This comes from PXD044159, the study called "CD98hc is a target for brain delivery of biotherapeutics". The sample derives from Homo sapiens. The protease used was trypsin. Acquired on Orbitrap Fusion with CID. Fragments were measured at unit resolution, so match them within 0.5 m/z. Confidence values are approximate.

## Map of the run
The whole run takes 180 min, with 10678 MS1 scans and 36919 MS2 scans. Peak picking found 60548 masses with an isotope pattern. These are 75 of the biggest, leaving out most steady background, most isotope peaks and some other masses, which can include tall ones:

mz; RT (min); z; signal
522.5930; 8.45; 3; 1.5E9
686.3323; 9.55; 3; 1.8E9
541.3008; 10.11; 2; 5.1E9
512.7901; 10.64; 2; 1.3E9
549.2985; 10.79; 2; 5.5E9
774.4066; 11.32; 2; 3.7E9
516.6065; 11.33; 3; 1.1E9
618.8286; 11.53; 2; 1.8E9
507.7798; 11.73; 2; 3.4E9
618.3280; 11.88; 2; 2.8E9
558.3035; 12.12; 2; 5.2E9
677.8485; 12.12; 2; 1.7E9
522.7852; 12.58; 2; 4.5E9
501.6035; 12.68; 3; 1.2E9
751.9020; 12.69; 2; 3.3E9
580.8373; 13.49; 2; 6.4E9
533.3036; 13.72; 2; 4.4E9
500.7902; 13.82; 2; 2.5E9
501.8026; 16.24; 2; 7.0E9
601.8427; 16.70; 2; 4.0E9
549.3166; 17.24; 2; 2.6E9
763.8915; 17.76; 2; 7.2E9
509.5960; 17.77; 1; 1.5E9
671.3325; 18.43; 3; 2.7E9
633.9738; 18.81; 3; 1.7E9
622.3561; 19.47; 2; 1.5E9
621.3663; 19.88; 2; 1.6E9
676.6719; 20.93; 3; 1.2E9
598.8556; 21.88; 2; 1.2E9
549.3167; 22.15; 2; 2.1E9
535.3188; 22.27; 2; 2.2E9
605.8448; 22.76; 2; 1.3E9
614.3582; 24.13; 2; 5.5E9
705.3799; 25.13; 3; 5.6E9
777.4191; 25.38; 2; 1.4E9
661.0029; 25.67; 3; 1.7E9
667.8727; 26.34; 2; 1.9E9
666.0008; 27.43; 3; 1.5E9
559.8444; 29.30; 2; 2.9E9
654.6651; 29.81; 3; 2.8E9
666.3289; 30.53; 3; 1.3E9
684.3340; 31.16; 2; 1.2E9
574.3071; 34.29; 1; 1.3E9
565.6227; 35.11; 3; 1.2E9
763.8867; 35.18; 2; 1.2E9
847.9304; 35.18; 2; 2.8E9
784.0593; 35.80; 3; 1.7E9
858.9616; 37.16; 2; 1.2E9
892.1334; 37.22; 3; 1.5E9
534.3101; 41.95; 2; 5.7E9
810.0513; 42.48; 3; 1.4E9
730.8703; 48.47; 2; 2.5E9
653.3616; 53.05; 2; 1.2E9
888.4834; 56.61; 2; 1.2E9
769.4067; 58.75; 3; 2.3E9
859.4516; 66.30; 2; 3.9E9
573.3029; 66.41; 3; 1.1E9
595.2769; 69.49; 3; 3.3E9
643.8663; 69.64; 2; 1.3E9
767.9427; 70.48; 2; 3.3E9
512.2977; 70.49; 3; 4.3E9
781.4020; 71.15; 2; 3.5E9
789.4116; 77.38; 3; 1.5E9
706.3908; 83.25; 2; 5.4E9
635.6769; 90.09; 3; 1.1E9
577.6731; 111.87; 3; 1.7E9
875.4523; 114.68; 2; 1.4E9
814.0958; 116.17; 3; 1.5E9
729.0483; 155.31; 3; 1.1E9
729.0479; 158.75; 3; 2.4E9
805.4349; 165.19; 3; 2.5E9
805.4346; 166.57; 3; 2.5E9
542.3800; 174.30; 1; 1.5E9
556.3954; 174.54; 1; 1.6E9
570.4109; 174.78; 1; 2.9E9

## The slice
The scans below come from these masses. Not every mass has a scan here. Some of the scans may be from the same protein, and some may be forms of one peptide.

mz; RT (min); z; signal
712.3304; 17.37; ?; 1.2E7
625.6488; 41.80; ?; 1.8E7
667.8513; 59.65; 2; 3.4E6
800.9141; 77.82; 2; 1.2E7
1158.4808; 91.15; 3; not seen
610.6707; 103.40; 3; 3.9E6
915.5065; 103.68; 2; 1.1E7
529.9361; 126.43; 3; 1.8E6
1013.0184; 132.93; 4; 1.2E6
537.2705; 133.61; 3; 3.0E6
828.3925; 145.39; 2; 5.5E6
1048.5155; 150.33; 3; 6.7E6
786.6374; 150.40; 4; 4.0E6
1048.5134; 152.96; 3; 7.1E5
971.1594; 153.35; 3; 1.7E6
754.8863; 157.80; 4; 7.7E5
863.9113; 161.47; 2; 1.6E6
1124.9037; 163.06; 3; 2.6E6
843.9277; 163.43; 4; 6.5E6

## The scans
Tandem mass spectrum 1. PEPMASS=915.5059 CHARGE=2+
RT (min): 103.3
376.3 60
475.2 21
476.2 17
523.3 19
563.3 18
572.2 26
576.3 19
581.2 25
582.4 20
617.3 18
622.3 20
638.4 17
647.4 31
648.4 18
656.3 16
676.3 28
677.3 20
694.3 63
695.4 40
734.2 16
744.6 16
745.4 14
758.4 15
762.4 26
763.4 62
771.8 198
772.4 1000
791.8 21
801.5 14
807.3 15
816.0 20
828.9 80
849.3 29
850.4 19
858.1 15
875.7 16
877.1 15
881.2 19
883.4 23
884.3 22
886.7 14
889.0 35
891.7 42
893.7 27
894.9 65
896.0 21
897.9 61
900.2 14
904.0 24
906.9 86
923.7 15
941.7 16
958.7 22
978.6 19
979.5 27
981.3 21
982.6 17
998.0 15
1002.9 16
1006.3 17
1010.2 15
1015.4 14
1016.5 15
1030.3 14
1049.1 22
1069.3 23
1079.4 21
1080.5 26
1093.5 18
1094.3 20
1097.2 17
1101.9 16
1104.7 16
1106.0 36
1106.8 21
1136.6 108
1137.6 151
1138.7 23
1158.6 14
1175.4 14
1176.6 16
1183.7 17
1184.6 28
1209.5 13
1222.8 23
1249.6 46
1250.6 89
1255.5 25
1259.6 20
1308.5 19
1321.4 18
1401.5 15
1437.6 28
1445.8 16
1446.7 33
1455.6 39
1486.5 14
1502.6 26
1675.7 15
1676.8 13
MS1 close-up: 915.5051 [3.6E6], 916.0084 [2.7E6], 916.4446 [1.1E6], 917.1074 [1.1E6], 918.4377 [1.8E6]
Fragment matches:
mz,ion
376.3,y1 +K[TMT6plex]
475.2,y2 +V
647.4,y4 +AT
762.4,y5 +D
849.3,y6 +S
1079.4,y8 +TE
1136.6,y9 +G
1249.6,y10 +L
772.4,y13++ +PPV
828.9,y14++ +L
581.2,b6
694.3,b7 +L
676.3,b7-H2O
850.4,y6 M+1
Ranked matches: {"SSLPPVLGTESDATVK[TMT6plex]": "near certain, 99%"}

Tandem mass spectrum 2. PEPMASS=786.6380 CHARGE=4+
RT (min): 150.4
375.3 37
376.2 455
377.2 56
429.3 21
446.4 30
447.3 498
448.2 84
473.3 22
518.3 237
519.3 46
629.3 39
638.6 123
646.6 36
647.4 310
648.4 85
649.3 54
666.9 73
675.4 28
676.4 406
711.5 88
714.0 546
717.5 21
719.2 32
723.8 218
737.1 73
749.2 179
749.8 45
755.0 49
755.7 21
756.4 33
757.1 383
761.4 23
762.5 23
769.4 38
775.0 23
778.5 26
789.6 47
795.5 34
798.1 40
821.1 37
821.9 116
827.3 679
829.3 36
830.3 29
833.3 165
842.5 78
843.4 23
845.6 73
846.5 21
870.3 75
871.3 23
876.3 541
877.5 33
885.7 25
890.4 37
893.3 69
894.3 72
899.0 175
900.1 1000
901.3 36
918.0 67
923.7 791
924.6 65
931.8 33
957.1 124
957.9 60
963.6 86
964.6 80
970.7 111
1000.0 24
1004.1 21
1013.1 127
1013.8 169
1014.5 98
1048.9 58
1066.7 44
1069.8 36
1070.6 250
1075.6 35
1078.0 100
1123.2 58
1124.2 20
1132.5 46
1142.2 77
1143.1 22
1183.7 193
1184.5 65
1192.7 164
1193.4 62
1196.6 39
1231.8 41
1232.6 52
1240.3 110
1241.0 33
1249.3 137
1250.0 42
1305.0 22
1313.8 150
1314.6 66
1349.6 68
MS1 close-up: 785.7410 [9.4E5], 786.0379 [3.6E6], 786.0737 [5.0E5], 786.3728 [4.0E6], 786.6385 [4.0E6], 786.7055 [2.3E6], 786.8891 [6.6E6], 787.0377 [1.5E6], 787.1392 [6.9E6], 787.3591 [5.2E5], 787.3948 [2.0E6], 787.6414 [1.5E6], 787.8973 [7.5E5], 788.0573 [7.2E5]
Fragment matches:
mz,ion
376.2,y1 +K[TMT6plex]
447.3,y2 +A
518.3,y3 +A
647.4,y4 +E
923.7,y14++
970.7,y23+++
714.0,b12++
778.5,b13++ +E
899.0,b15++ +QI
963.6,b16++ +E
1013.1,b17++ +V
1078.0,b18++ +E
1192.7,b20++ +ET
1249.3,b21++ +I
1313.8,b22++ +E
429.3,y2-H2O
629.3,y4-H2O
1183.7,b20-H2O++
1240.3,b21-H2O++
377.2,y1 M+1
448.2,y2 M+1
519.3,y3 M+1
648.4,y4 M+1
Ranked matches: {"SFPSYYTSHVQEEQIEVEETIEAAK[TMT6plex]": "near certain, 99%"}

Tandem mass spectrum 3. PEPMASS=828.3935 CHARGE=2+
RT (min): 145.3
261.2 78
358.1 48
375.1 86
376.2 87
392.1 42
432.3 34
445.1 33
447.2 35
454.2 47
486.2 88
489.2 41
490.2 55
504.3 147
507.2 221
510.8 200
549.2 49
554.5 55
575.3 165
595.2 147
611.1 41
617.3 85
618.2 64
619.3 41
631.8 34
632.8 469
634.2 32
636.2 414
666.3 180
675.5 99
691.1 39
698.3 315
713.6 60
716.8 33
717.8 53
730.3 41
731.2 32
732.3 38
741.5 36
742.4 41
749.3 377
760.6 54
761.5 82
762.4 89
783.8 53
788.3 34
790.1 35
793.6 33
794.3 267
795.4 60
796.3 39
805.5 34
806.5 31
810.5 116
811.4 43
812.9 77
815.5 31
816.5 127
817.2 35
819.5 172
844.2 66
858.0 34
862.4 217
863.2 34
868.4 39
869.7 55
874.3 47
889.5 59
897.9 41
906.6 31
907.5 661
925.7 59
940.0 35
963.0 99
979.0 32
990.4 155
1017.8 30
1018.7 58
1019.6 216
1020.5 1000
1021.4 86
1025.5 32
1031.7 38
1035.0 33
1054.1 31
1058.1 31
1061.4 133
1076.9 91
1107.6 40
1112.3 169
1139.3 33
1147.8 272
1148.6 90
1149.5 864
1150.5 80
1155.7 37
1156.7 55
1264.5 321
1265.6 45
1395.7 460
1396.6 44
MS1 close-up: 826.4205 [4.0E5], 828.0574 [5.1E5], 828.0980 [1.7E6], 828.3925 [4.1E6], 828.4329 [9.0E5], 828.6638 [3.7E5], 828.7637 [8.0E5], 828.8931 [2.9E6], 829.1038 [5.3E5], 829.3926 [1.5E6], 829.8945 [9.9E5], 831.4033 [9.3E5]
Fragment matches:
mz,ion
261.2,y2 +QN
392.1,y3 +M
507.2,y4 +D
636.2,y5 +E
749.3,y6 +L
862.4,y7 +L
990.4,y8 +Q
1061.4,y9 +A
432.3,b2 +[TMT6plex]-SD
595.2,b3 +Y
666.3,b4 +A
794.3,b5 +Q
907.5,b6 +L
1020.5,b7 +L
1149.5,b8 +E
1264.5,b9 +D
1395.7,b10 +M
375.1,y3-NH3
489.2,y4-H2O
490.2,y4-NH3
732.3,y6-NH3
819.5,prec-H2O++
795.4,b5 M+1
863.2,y7 M+1
1021.4,b7 M+1
1150.5,b8 M+1
1265.6,b9 M+1
1396.6,b10 M+1
Ranked matches: {"[TMT6plex]-SDYAQLLEDMQN": "near certain, 99%"}

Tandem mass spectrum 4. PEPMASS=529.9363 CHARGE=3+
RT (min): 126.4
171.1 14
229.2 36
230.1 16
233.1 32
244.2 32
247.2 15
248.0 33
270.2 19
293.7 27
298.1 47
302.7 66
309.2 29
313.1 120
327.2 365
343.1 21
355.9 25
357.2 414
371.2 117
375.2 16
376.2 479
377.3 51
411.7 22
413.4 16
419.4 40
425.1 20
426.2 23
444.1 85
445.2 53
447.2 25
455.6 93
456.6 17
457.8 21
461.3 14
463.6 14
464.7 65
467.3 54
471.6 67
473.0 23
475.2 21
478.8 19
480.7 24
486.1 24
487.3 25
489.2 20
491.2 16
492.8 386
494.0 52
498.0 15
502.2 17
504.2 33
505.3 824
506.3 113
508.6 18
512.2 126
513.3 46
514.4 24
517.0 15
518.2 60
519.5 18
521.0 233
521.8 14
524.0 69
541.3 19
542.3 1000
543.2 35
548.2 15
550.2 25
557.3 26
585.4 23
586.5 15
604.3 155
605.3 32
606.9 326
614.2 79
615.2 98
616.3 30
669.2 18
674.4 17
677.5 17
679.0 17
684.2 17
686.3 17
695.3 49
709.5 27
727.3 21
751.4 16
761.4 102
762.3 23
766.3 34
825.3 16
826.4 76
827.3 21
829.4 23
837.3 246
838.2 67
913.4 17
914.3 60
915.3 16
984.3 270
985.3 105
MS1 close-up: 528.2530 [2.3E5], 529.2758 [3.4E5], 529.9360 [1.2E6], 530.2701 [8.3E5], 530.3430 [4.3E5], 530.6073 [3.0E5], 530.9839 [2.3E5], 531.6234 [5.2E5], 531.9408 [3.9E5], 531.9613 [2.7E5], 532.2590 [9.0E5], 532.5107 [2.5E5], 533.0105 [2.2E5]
Fragment matches:
mz,ion
376.2,y1 +K[TMT6plex]
505.3,y2 +E
604.3,y3 +V
447.2,y6++ +AAF
521.0,y7++ +F
709.5,y10++ +M[Oxidation]DD
695.3,b6
766.3,b7 +A
837.3,b8 +A
984.3,b9 +F
492.8,b9++
542.3,b10++ +V
606.9,b11++ +E
487.3,y2-H2O
512.2,y7-NH3++ or y7-H2O++
377.3,y1 M+1
506.3,y2 M+1
605.3,y3 M+1
838.2,b8 M+1
985.3,b9 M+1
Ranked matches: {"AVM[Oxidation]DDFAAFVEK[TMT6plex]": "near certain, 99%"}

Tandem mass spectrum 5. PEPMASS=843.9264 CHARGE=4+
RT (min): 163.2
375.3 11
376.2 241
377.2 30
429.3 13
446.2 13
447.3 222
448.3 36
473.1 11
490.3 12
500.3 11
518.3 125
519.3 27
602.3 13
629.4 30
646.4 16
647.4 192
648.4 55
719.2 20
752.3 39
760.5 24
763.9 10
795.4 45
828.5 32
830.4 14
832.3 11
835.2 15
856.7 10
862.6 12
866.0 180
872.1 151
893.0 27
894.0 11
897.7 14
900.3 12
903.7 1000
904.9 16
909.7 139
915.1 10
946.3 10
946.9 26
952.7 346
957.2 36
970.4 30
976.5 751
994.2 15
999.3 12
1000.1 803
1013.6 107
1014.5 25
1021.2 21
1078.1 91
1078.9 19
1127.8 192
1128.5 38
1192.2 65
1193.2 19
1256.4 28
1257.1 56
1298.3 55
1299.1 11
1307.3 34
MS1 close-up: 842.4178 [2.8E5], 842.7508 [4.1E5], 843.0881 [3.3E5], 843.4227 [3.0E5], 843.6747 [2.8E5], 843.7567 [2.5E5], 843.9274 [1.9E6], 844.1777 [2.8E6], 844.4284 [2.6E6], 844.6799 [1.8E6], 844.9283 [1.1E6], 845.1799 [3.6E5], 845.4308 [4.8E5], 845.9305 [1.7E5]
Relative to scan 2, the neutral mass is about 229.15 Da heavier. The peaks in common include scan 2's y1, y2, y3 and y4. Moved by the same mass, divided by the ion's charge: that scan's b12++ to 828.5, b13++ to 893.0, b15++ to 1013.6, b16++ to 1078.1, b17++ to 1127.8.
Fragment matches:
mz,ion
376.2,y1 +K[TMT6plex]
447.3,y2 +A
518.3,y3 +A
647.4,y4 +E
760.5,y5 +I
648.4,b4
828.5,b12++
893.0,b13++ +E
957.2,b14++ +Q
1013.6,b15++ +I
1078.1,b16++ +E
1127.8,b17++ +V
1192.2,b18++ +E
1257.1,b19++ +E
1307.3,b20++ +T
629.4,y4-H2O
377.2,y1 M+1
448.3,y2 M+1
519.3,y3 M+1
Ranked matches: {"[TMT6plex]-SFPSYYTSHVQEEQIEVEETIEAAK[TMT6plex]": "near certain, 99%"}

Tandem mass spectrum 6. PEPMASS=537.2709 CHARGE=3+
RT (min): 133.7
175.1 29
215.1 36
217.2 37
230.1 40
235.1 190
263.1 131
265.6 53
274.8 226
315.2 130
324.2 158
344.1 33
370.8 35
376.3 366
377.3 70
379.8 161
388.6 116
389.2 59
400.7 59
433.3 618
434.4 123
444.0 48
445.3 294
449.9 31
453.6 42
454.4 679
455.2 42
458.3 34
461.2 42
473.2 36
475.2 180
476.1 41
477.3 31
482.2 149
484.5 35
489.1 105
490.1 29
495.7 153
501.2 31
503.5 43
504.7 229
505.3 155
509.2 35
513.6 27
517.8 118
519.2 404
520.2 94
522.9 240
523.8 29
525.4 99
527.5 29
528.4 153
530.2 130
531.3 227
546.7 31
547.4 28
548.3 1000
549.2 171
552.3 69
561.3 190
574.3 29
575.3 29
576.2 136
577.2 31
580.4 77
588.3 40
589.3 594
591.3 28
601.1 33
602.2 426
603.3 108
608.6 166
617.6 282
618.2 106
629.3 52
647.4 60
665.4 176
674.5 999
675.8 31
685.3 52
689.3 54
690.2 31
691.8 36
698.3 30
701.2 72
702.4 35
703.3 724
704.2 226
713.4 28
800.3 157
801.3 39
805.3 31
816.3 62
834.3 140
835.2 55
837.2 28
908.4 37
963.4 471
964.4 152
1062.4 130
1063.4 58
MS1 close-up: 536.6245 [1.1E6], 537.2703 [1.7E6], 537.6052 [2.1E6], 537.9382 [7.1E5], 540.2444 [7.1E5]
Fragment matches:
mz,ion
376.3,y1 +K[TMT6plex]
433.3,y2 +G
548.3,y3 +D
274.8,y3++
647.4,y4 +V
324.2,y4++
454.4,y6++ +ME
504.7,y7++ +T
561.3,y8++ +L
674.5,y10++ +PE
263.1,b2 +DF
489.1,b4 +PE
602.2,b5 +L
703.3,b6 +T
834.3,b7 +M
963.4,b8 +E
482.2,b8++
1062.4,b9 +V
589.3,b10++ +D
618.2,b11++ +G
530.2,y3-H2O
629.3,y4-H2O
445.3,y6-H2O++
495.7,y7-H2O++
665.4,y10-H2O++
685.3,b6-H2O
522.9,b9-H2O++
235.1,a2
377.3,y1 M+1
434.4,y2 M+1
490.1,b4 M+1
549.2,y3 M+1
603.3,b5 M+1
704.2,b6 M+1
835.2,b7 M+1
964.4,b8 M+1
1063.4,b9 M+1
Ranked matches: {"DFPELTMEVDGK[TMT6plex]": "near certain, 99%"}

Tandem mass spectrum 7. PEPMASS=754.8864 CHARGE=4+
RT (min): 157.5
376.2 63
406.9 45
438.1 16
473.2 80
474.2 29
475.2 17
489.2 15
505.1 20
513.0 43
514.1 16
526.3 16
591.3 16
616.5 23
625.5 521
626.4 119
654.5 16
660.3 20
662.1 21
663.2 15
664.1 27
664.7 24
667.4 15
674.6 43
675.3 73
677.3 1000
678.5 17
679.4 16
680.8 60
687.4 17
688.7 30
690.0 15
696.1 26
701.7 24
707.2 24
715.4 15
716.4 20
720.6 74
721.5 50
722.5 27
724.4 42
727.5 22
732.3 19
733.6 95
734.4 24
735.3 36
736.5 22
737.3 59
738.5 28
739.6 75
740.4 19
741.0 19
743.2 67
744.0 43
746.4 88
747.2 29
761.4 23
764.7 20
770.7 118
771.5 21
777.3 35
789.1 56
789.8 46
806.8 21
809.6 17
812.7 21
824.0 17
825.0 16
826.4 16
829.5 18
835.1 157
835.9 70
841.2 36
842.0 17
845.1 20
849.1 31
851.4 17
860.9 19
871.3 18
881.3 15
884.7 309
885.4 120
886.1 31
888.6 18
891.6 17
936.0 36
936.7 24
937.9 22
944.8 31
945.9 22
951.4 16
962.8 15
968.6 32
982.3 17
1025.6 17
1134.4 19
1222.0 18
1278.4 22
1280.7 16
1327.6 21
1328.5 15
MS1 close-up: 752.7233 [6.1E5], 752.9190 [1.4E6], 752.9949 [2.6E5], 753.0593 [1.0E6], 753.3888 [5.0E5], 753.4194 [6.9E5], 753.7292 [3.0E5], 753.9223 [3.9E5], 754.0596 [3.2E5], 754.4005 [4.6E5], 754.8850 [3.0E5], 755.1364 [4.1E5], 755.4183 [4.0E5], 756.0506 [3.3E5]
Fragment matches:
mz,ion
376.2,y1 +K[TMT6plex]
473.2,y2 +P
739.6,y11++
789.1,y12++ +V
1327.6,b9
770.7,b11++ +IV
835.1,b12++ +E
884.7,b13++ +V
625.5,y9++ or a3
474.2,y2 M+1
1328.5,b9 M+1
Ranked matches: {"[TMT6plex]-EFFVDDSEEIVEVPQPDPNQPK[TMT6plex]": "near certain, 99%"}

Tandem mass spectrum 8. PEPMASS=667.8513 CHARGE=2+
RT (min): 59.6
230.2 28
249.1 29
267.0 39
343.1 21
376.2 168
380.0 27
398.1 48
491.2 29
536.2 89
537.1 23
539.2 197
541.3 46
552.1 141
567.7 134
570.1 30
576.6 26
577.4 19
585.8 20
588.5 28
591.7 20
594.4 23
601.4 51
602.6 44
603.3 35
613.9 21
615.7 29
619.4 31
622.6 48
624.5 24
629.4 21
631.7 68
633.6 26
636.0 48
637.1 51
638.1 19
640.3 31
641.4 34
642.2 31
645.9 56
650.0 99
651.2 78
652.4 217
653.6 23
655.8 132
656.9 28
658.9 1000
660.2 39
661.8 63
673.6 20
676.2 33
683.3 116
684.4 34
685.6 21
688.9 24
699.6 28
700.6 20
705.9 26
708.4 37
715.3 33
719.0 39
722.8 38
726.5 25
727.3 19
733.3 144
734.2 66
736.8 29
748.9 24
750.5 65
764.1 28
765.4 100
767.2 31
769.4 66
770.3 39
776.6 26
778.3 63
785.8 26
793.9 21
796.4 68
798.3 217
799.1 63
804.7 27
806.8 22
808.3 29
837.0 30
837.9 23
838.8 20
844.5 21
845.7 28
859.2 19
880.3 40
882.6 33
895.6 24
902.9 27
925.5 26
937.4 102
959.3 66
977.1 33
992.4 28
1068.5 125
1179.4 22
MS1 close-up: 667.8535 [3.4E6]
Fragment matches:
mz,ion
376.2,y1 +K[TMT6plex]
539.2,y2 +Y
652.4,y3 +L
765.4,y4 +I
937.4,y6 +GD
1068.5,y7 +M
267.0,b2 +EH
398.1,b3 +M
570.1,b5 +GD
683.3,b6 +I
796.4,b7 +L
959.3,b8 +Y
249.1,b2-H2O
380.0,b3-H2O
552.1,b5-H2O
778.3,b7-H2O
658.9,prec-H2O++
684.4,b6 M+1
Ranked matches: {"EHMGDILYK[TMT6plex]": "near certain, 99%"}

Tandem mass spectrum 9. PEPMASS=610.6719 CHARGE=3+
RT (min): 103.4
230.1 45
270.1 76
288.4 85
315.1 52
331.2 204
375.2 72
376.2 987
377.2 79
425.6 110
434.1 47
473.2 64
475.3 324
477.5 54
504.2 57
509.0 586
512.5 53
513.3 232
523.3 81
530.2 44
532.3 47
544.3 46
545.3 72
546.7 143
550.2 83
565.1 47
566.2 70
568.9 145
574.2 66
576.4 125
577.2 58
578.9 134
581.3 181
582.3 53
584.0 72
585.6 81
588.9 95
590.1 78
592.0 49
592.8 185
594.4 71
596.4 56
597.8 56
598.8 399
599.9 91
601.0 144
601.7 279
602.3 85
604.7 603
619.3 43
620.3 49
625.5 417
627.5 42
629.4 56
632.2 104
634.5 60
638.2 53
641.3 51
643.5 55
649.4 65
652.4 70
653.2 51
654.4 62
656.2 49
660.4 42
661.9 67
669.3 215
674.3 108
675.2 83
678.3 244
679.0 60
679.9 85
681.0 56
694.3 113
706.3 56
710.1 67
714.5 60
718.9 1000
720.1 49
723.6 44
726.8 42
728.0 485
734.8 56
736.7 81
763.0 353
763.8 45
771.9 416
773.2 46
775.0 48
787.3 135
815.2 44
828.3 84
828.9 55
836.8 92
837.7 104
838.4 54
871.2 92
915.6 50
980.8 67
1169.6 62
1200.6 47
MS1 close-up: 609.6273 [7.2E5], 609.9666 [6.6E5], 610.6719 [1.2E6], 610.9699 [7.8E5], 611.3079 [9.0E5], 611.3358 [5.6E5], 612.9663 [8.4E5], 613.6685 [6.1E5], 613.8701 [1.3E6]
The same neutral mass as scan 1, in a different charge state and at about the same time. Shared peaks include scan 1's b6, b7, y1, y2 and y13++.
Fragment matches:
mz,ion
376.2,y1 +K[TMT6plex]
475.3,y2 +V
576.4,y3 +T
568.9,y9++
625.5,y10++ +L
771.9,y13++ +PPV
828.3,y14++ +L
581.3,b6
694.3,b7 +L
678.3,b14++
728.0,b15++ +V
629.4,y4-H2O
763.0,y13-H2O++
669.3,b14-H2O++
718.9,b15-H2O++
604.7,prec-H2O+++
377.2,y1 M+1
577.2,y3 M+1
582.3,b6 M+1
Ranked matches: {"SSLPPVLGTESDATVK[TMT6plex]": "near certain, 99%"}

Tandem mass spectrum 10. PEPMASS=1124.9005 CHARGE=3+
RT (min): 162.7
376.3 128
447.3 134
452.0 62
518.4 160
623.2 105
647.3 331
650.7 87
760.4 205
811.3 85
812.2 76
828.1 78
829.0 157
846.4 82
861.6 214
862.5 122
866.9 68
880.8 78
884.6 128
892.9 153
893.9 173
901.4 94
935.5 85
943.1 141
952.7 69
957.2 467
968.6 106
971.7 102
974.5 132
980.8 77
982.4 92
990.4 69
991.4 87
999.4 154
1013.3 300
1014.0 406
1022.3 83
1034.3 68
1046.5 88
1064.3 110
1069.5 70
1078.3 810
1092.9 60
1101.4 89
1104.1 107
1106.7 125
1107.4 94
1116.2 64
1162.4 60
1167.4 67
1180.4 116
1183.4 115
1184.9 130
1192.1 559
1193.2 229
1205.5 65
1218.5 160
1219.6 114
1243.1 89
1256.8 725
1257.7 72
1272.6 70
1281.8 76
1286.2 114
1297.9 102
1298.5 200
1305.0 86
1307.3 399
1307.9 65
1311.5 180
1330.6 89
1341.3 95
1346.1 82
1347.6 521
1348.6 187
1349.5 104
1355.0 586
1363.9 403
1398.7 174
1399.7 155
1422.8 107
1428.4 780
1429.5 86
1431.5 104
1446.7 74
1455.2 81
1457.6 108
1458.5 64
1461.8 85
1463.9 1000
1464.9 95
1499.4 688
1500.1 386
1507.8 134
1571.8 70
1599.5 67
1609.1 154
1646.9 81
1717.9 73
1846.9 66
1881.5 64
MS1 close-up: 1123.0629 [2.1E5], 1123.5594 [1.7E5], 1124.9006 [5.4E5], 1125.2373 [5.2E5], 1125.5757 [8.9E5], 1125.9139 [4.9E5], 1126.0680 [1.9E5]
The same neutral mass as scan 5, at another charge. Recurring here: that scan's b18++, b19++, b20++, y1, y2, y3, y4 and y5.
Fragment matches:
mz,ion
376.3,y1 +K[TMT6plex]
447.3,y2 +A
518.4,y3 +A
647.3,y4 +E
760.4,y5 +I
861.6,y6 +T
990.4,y7 +E
1218.5,y9 +VE
1347.6,y10 +E
1717.9,y13 +EQI
1846.9,y14 +E
1281.8,y20++
811.3,b5
974.5,b6 +Y
1162.4,b8 +TS
1398.7,b10 +HV
892.9,b13++ +QEE
957.2,b14++ +Q
1014.0,b15++ +I
1078.3,b16++ +E
1192.1,b18++ +VE
1256.8,b19++ +E
1307.3,b20++ +T
1363.9,b21++ +I
1428.4,b22++ +E
1463.9,b23++ +A
1499.4,b24++ +A
1330.6,y10-NH3
1571.8,y12-NH3
1272.6,y20-H2O++
862.5,y6 M+1
1219.6,y9 M+1
1348.6,y10 M+1
1399.7,b10 M+1
Ranked matches: {"[TMT6plex]-SFPSYYTSHVQEEQIEVEETIEAAK[TMT6plex]": "near certain, 99%"}

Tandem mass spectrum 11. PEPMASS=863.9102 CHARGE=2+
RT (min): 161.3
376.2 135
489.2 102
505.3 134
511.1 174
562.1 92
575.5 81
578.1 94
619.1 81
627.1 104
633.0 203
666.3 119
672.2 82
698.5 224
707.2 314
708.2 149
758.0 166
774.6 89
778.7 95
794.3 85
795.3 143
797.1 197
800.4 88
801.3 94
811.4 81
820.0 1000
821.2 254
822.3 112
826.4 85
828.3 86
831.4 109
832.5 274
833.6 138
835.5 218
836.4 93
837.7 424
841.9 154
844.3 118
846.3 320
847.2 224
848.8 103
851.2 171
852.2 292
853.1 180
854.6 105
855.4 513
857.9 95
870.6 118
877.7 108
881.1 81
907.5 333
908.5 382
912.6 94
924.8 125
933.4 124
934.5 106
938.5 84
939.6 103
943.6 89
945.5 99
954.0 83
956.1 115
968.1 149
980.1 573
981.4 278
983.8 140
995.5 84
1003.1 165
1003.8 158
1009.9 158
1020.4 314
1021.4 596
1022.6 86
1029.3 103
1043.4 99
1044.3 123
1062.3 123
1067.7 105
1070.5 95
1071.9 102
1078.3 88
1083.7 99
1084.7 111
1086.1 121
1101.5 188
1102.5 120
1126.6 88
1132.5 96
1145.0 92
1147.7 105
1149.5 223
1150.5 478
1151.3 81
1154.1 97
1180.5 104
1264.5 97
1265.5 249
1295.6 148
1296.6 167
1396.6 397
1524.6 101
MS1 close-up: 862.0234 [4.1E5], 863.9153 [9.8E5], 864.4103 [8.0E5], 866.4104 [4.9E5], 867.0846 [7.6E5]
Compared with scan 3, this peptide measures about 71.03 Da heavier. Recurring here: scan 3's b4, b5, b6, b7, b8 and b9. Moved by the same mass: that scan's y4 to 578.1 (y5 here), y5 to 707.2 (y6 here), y6 to 820.0 (y7 here), y7 to 933.4 (y8 here), y9 to 1132.5 (y10 here).
Fragment matches:
mz,ion
578.1,y5
707.2,y6 +E
820.0,y7 +L
933.4,y8 +L
1132.5,y10 +AQ
1295.6,y11 +Y
666.3,b4
794.3,b5 +Q
907.5,b6 +L
1020.4,b7 +L
1149.5,b8 +E
1264.5,b9 +D
708.2,y6 M+1
Ranked matches: {"[TMT6plex]-SDYAQLLEDMQNA": "near certain, 99%"}

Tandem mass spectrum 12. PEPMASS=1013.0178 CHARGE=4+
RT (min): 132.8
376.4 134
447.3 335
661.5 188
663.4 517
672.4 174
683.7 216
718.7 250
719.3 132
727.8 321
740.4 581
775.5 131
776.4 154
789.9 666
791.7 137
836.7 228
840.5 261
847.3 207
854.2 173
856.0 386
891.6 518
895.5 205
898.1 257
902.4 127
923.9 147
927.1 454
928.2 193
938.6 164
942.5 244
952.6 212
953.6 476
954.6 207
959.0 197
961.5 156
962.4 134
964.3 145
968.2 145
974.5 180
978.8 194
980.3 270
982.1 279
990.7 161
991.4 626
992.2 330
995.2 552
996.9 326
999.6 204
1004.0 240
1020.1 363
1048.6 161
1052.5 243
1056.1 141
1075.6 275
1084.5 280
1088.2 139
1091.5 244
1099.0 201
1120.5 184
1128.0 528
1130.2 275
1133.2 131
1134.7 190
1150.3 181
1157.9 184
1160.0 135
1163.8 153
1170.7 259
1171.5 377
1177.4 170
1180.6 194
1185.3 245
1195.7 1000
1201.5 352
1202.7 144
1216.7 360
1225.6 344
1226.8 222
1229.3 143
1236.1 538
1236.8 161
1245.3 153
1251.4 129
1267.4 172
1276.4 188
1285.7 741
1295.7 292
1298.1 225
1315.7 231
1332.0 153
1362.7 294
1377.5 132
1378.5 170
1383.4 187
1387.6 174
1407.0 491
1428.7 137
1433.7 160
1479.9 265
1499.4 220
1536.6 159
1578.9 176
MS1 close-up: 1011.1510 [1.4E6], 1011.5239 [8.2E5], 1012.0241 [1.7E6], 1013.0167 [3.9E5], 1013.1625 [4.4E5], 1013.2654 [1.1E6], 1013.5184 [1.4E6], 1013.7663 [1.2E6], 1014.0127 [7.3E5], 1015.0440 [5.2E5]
Fragment matches:
mz,ion
376.4,y1 +K[TMT6plex]
447.3,y2 +A
661.5,y4 +TI
776.4,y5 +D
663.4,y10++
727.8,y11++ +E
856.0,y13++ +QQ
891.6,y14++ +A
927.1,y15++ +A
991.4,y16++ +E
1020.1,y17++ +G
1084.5,y18++ +E
1128.0,y19++ +S
1171.5,y20++ +S
1236.1,y21++ +E
1285.7,y22++ +V
1377.5,y24++ +AI
1499.4,y26++ +QD
672.4,b5
840.5,b7 +PA
953.6,b8 +I
1052.5,b9 +V
1180.6,b10 +Q
1295.7,b11 +D
1479.9,b13 +AI
1578.9,b14 +V
1099.0,b20++
1134.7,b21++ +A
1298.1,b24++ +AQQ
1362.7,b25++ +E
996.9,b18-H2O++
954.6,b8 M+1
Ranked matches: {"[TMT6plex]-LASGNPAIVQDAIVESSEGEAAQQEPEHGEDTIAK[TMT6plex]": "near certain, 99%"}

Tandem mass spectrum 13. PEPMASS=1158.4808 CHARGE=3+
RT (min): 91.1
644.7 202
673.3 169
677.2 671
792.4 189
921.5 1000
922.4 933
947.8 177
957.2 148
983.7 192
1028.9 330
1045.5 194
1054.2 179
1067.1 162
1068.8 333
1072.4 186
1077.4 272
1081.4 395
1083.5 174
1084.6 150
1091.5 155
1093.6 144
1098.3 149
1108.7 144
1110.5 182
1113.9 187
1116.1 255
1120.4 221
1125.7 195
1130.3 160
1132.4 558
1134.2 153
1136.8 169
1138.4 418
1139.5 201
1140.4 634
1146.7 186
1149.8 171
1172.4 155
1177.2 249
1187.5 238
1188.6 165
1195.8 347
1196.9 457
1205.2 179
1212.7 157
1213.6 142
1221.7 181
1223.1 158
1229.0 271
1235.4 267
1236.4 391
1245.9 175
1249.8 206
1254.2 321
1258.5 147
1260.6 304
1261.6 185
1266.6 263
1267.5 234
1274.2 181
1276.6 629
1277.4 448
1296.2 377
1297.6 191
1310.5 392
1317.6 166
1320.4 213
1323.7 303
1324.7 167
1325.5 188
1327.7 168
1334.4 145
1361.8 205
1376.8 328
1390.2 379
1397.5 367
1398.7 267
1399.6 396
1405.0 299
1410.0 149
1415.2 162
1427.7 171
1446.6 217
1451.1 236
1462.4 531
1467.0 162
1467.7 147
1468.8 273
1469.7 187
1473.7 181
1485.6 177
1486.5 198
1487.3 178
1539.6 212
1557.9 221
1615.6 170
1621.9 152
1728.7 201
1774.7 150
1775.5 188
Fragment matches:
mz,ion
677.2,y6
921.5,y8 +PF
1081.4,y9 +C[Carbamidomethyl]
1138.4,y10 +G
792.4,y15++
1557.9,y28++
1072.4,b8
1235.4,b9 +Y
1485.6,b11 +SY
1774.7,b13 +C[Carbamidomethyl]E
1196.9,b20++
1276.6,b21++ +C[Carbamidomethyl]
1486.5,b11 M+1
1775.5,b13 M+1
Ranked matches: {"[TMT6plex]-EQPAGAC[Carbamidomethyl]EYSYC[Carbamidomethyl]EDESATGGC[Carbamidomethyl]PFGPYQGR picked at isotope +1": "likely, 75%", "[TMT6plex]-EQ[Deamidated]PAGAC[Carbamidomethyl]EYSYC[Carbamidomethyl]EDESATGGC[Carbamidomethyl]PFGPYQGR": "long shot, 10%"}
Either deamidation, or the instrument picked a heavier isotope.

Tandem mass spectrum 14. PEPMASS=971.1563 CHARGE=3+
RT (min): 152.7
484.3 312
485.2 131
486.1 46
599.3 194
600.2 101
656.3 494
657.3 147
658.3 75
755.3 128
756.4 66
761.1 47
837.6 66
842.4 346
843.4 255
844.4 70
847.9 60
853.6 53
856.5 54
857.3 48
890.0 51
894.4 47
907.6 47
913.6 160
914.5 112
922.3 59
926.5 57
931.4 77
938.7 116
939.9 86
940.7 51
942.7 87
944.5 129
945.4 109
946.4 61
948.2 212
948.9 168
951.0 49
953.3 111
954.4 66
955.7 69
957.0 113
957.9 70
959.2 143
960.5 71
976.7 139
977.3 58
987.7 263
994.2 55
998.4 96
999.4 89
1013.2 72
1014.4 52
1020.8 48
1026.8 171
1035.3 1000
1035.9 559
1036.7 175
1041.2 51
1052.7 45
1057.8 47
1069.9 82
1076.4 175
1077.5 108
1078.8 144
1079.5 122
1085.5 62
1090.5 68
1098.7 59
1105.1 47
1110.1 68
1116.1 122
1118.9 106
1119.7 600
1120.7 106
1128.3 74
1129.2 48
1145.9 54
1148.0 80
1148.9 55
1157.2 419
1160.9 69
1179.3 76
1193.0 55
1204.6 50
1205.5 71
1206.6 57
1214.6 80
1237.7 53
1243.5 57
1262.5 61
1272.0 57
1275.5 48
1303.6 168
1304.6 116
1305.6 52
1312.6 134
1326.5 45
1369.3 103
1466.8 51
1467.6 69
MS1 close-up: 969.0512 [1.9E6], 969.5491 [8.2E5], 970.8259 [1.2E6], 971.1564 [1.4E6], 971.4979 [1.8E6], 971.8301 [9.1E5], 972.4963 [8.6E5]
Fragment matches:
mz,ion
484.3,y4
599.3,y5 +D
656.3,y6 +G
755.3,y7 +V
842.4,y8 +S
998.4,y10 +GV
1085.5,y11 +S
1076.4,b8
1204.6,b9 +Q
1303.6,b10 +V
1466.8,b11 +Y
913.6,b14++ +EET
957.0,b15++ +S
1035.3,b17++ +GV
1078.8,b18++ +S
1262.5,b22++
485.2,y4 M+1
600.2,y5 M+1
657.3,y6 M+1
756.4,y7 M+1
1077.5,b8 M+1
1304.6,b10 M+1
Ranked matches: {"[TMT6plex]-LEGDM[Oxidation]ATIQVYEETSGVSVGDPVLR picked at isotope +1": "toss-up, 50%", "[TMT6plex]-LEGDM[Oxidation]ATIQ[Deamidated]VYEETSGVSVGDPVLR": "long shot, 20%"}
Either deamidation, or the instrument picked a heavier isotope.

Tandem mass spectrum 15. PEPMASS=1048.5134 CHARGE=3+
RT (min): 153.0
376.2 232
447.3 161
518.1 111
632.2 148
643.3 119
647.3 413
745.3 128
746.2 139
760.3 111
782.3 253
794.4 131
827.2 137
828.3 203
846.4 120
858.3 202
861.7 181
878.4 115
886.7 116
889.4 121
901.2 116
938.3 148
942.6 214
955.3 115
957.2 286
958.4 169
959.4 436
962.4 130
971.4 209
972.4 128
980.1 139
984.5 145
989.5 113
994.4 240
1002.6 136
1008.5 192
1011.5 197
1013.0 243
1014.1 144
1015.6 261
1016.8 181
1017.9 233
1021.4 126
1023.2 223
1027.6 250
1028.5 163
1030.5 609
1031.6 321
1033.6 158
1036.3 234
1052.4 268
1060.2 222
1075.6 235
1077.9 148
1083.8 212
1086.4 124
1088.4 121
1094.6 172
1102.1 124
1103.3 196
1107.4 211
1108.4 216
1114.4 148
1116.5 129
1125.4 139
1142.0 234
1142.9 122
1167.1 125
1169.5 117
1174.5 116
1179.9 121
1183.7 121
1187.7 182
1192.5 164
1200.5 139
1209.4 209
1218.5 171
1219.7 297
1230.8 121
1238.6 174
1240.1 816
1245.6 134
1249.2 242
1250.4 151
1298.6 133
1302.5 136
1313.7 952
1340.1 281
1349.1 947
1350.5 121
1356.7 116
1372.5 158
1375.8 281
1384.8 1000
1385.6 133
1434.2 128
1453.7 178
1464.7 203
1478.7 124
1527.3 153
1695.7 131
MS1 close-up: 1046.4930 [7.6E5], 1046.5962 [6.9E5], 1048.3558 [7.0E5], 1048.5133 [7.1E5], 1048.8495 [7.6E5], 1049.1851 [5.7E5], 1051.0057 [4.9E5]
Same neutral mass as scan 2, at another charge, but 3 min later. The peaks in common include scan 2's b17++, b20++, b21++, b22++, y1, y2 and y4.
Fragment matches:
mz,ion
376.2,y1 +K[TMT6plex]
447.3,y2 +A
647.3,y4 +EA
760.3,y5 +I
861.7,y6 +T
1218.5,y9 +VEE
745.3,b6
846.4,b7 +T
1169.5,b10 +SHV
1013.0,b17++
1142.0,b19++ +EE
1192.5,b20++ +T
1249.2,b21++ +I
1313.7,b22++ +E
1349.1,b23++ +A
1384.8,b24++ +A
1052.4,b9-H2O
1240.1,b21-H2O++
Ranked matches: {"SFPSYYTSHVQEEQIEVEETIEAAK[TMT6plex]": "near certain, 99%"}

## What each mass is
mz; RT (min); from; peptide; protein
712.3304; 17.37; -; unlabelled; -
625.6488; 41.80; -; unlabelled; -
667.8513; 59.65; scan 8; EHMGDILYK[TMT6plex]; ATP6V1A
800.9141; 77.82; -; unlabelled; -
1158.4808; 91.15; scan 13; [TMT6plex]-EQPAGAC[Carbamidomethyl]EYSYC[Carbamidomethyl]EDESATGGC[Carbamidomethyl]PFGPYQGR picked at isotope +1 (uncertain); PNPLA6
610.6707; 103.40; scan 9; SSLPPVLGTESDATVK[TMT6plex]; MYLK
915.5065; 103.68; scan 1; SSLPPVLGTESDATVK[TMT6plex]; MYLK
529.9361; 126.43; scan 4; AVM[Oxidation]DDFAAFVEK[TMT6plex]; ALB
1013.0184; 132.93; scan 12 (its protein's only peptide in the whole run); [TMT6plex]-LASGNPAIVQDAIVESSEGEAAQQEPEHGEDTIAK[TMT6plex]; WDFY3 (rests on one peptide)
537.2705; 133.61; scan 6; DFPELTMEVDGK[TMT6plex]; ATP6V1A
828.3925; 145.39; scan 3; [TMT6plex]-SDYAQLLEDMQN; ATP6V1A
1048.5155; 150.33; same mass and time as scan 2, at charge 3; SFPSYYTSHVQEEQIEVEETIEAAK[TMT6plex]; NEFL
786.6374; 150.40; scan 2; SFPSYYTSHVQEEQIEVEETIEAAK[TMT6plex]; NEFL
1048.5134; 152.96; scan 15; SFPSYYTSHVQEEQIEVEETIEAAK[TMT6plex]; NEFL
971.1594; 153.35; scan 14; [TMT6plex]-LEGDM[Oxidation]ATIQVYEETSGVSVGDPVLR picked at isotope +1 (uncertain); ATP6V1A, if the peptide is right
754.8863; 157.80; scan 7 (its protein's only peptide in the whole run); [TMT6plex]-EFFVDDSEEIVEVPQPDPNQPK[TMT6plex]; DIP2B (rests on one peptide)
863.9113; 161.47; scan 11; [TMT6plex]-SDYAQLLEDMQNA; ATP6V1A
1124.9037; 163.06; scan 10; [TMT6plex]-SFPSYYTSHVQEEQIEVEETIEAAK[TMT6plex]; NEFL
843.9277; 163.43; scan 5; [TMT6plex]-SFPSYYTSHVQEEQIEVEETIEAAK[TMT6plex]; NEFL

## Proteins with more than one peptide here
- Scans 3, 6, 8 and 11: 4 peptides of V-type proton ATPase catalytic subunit A (ATP6V1A, P38606). These scans cover residues 290-301, 572-580 and 599-611 of its 617 residues. Scan 14 may belong here too.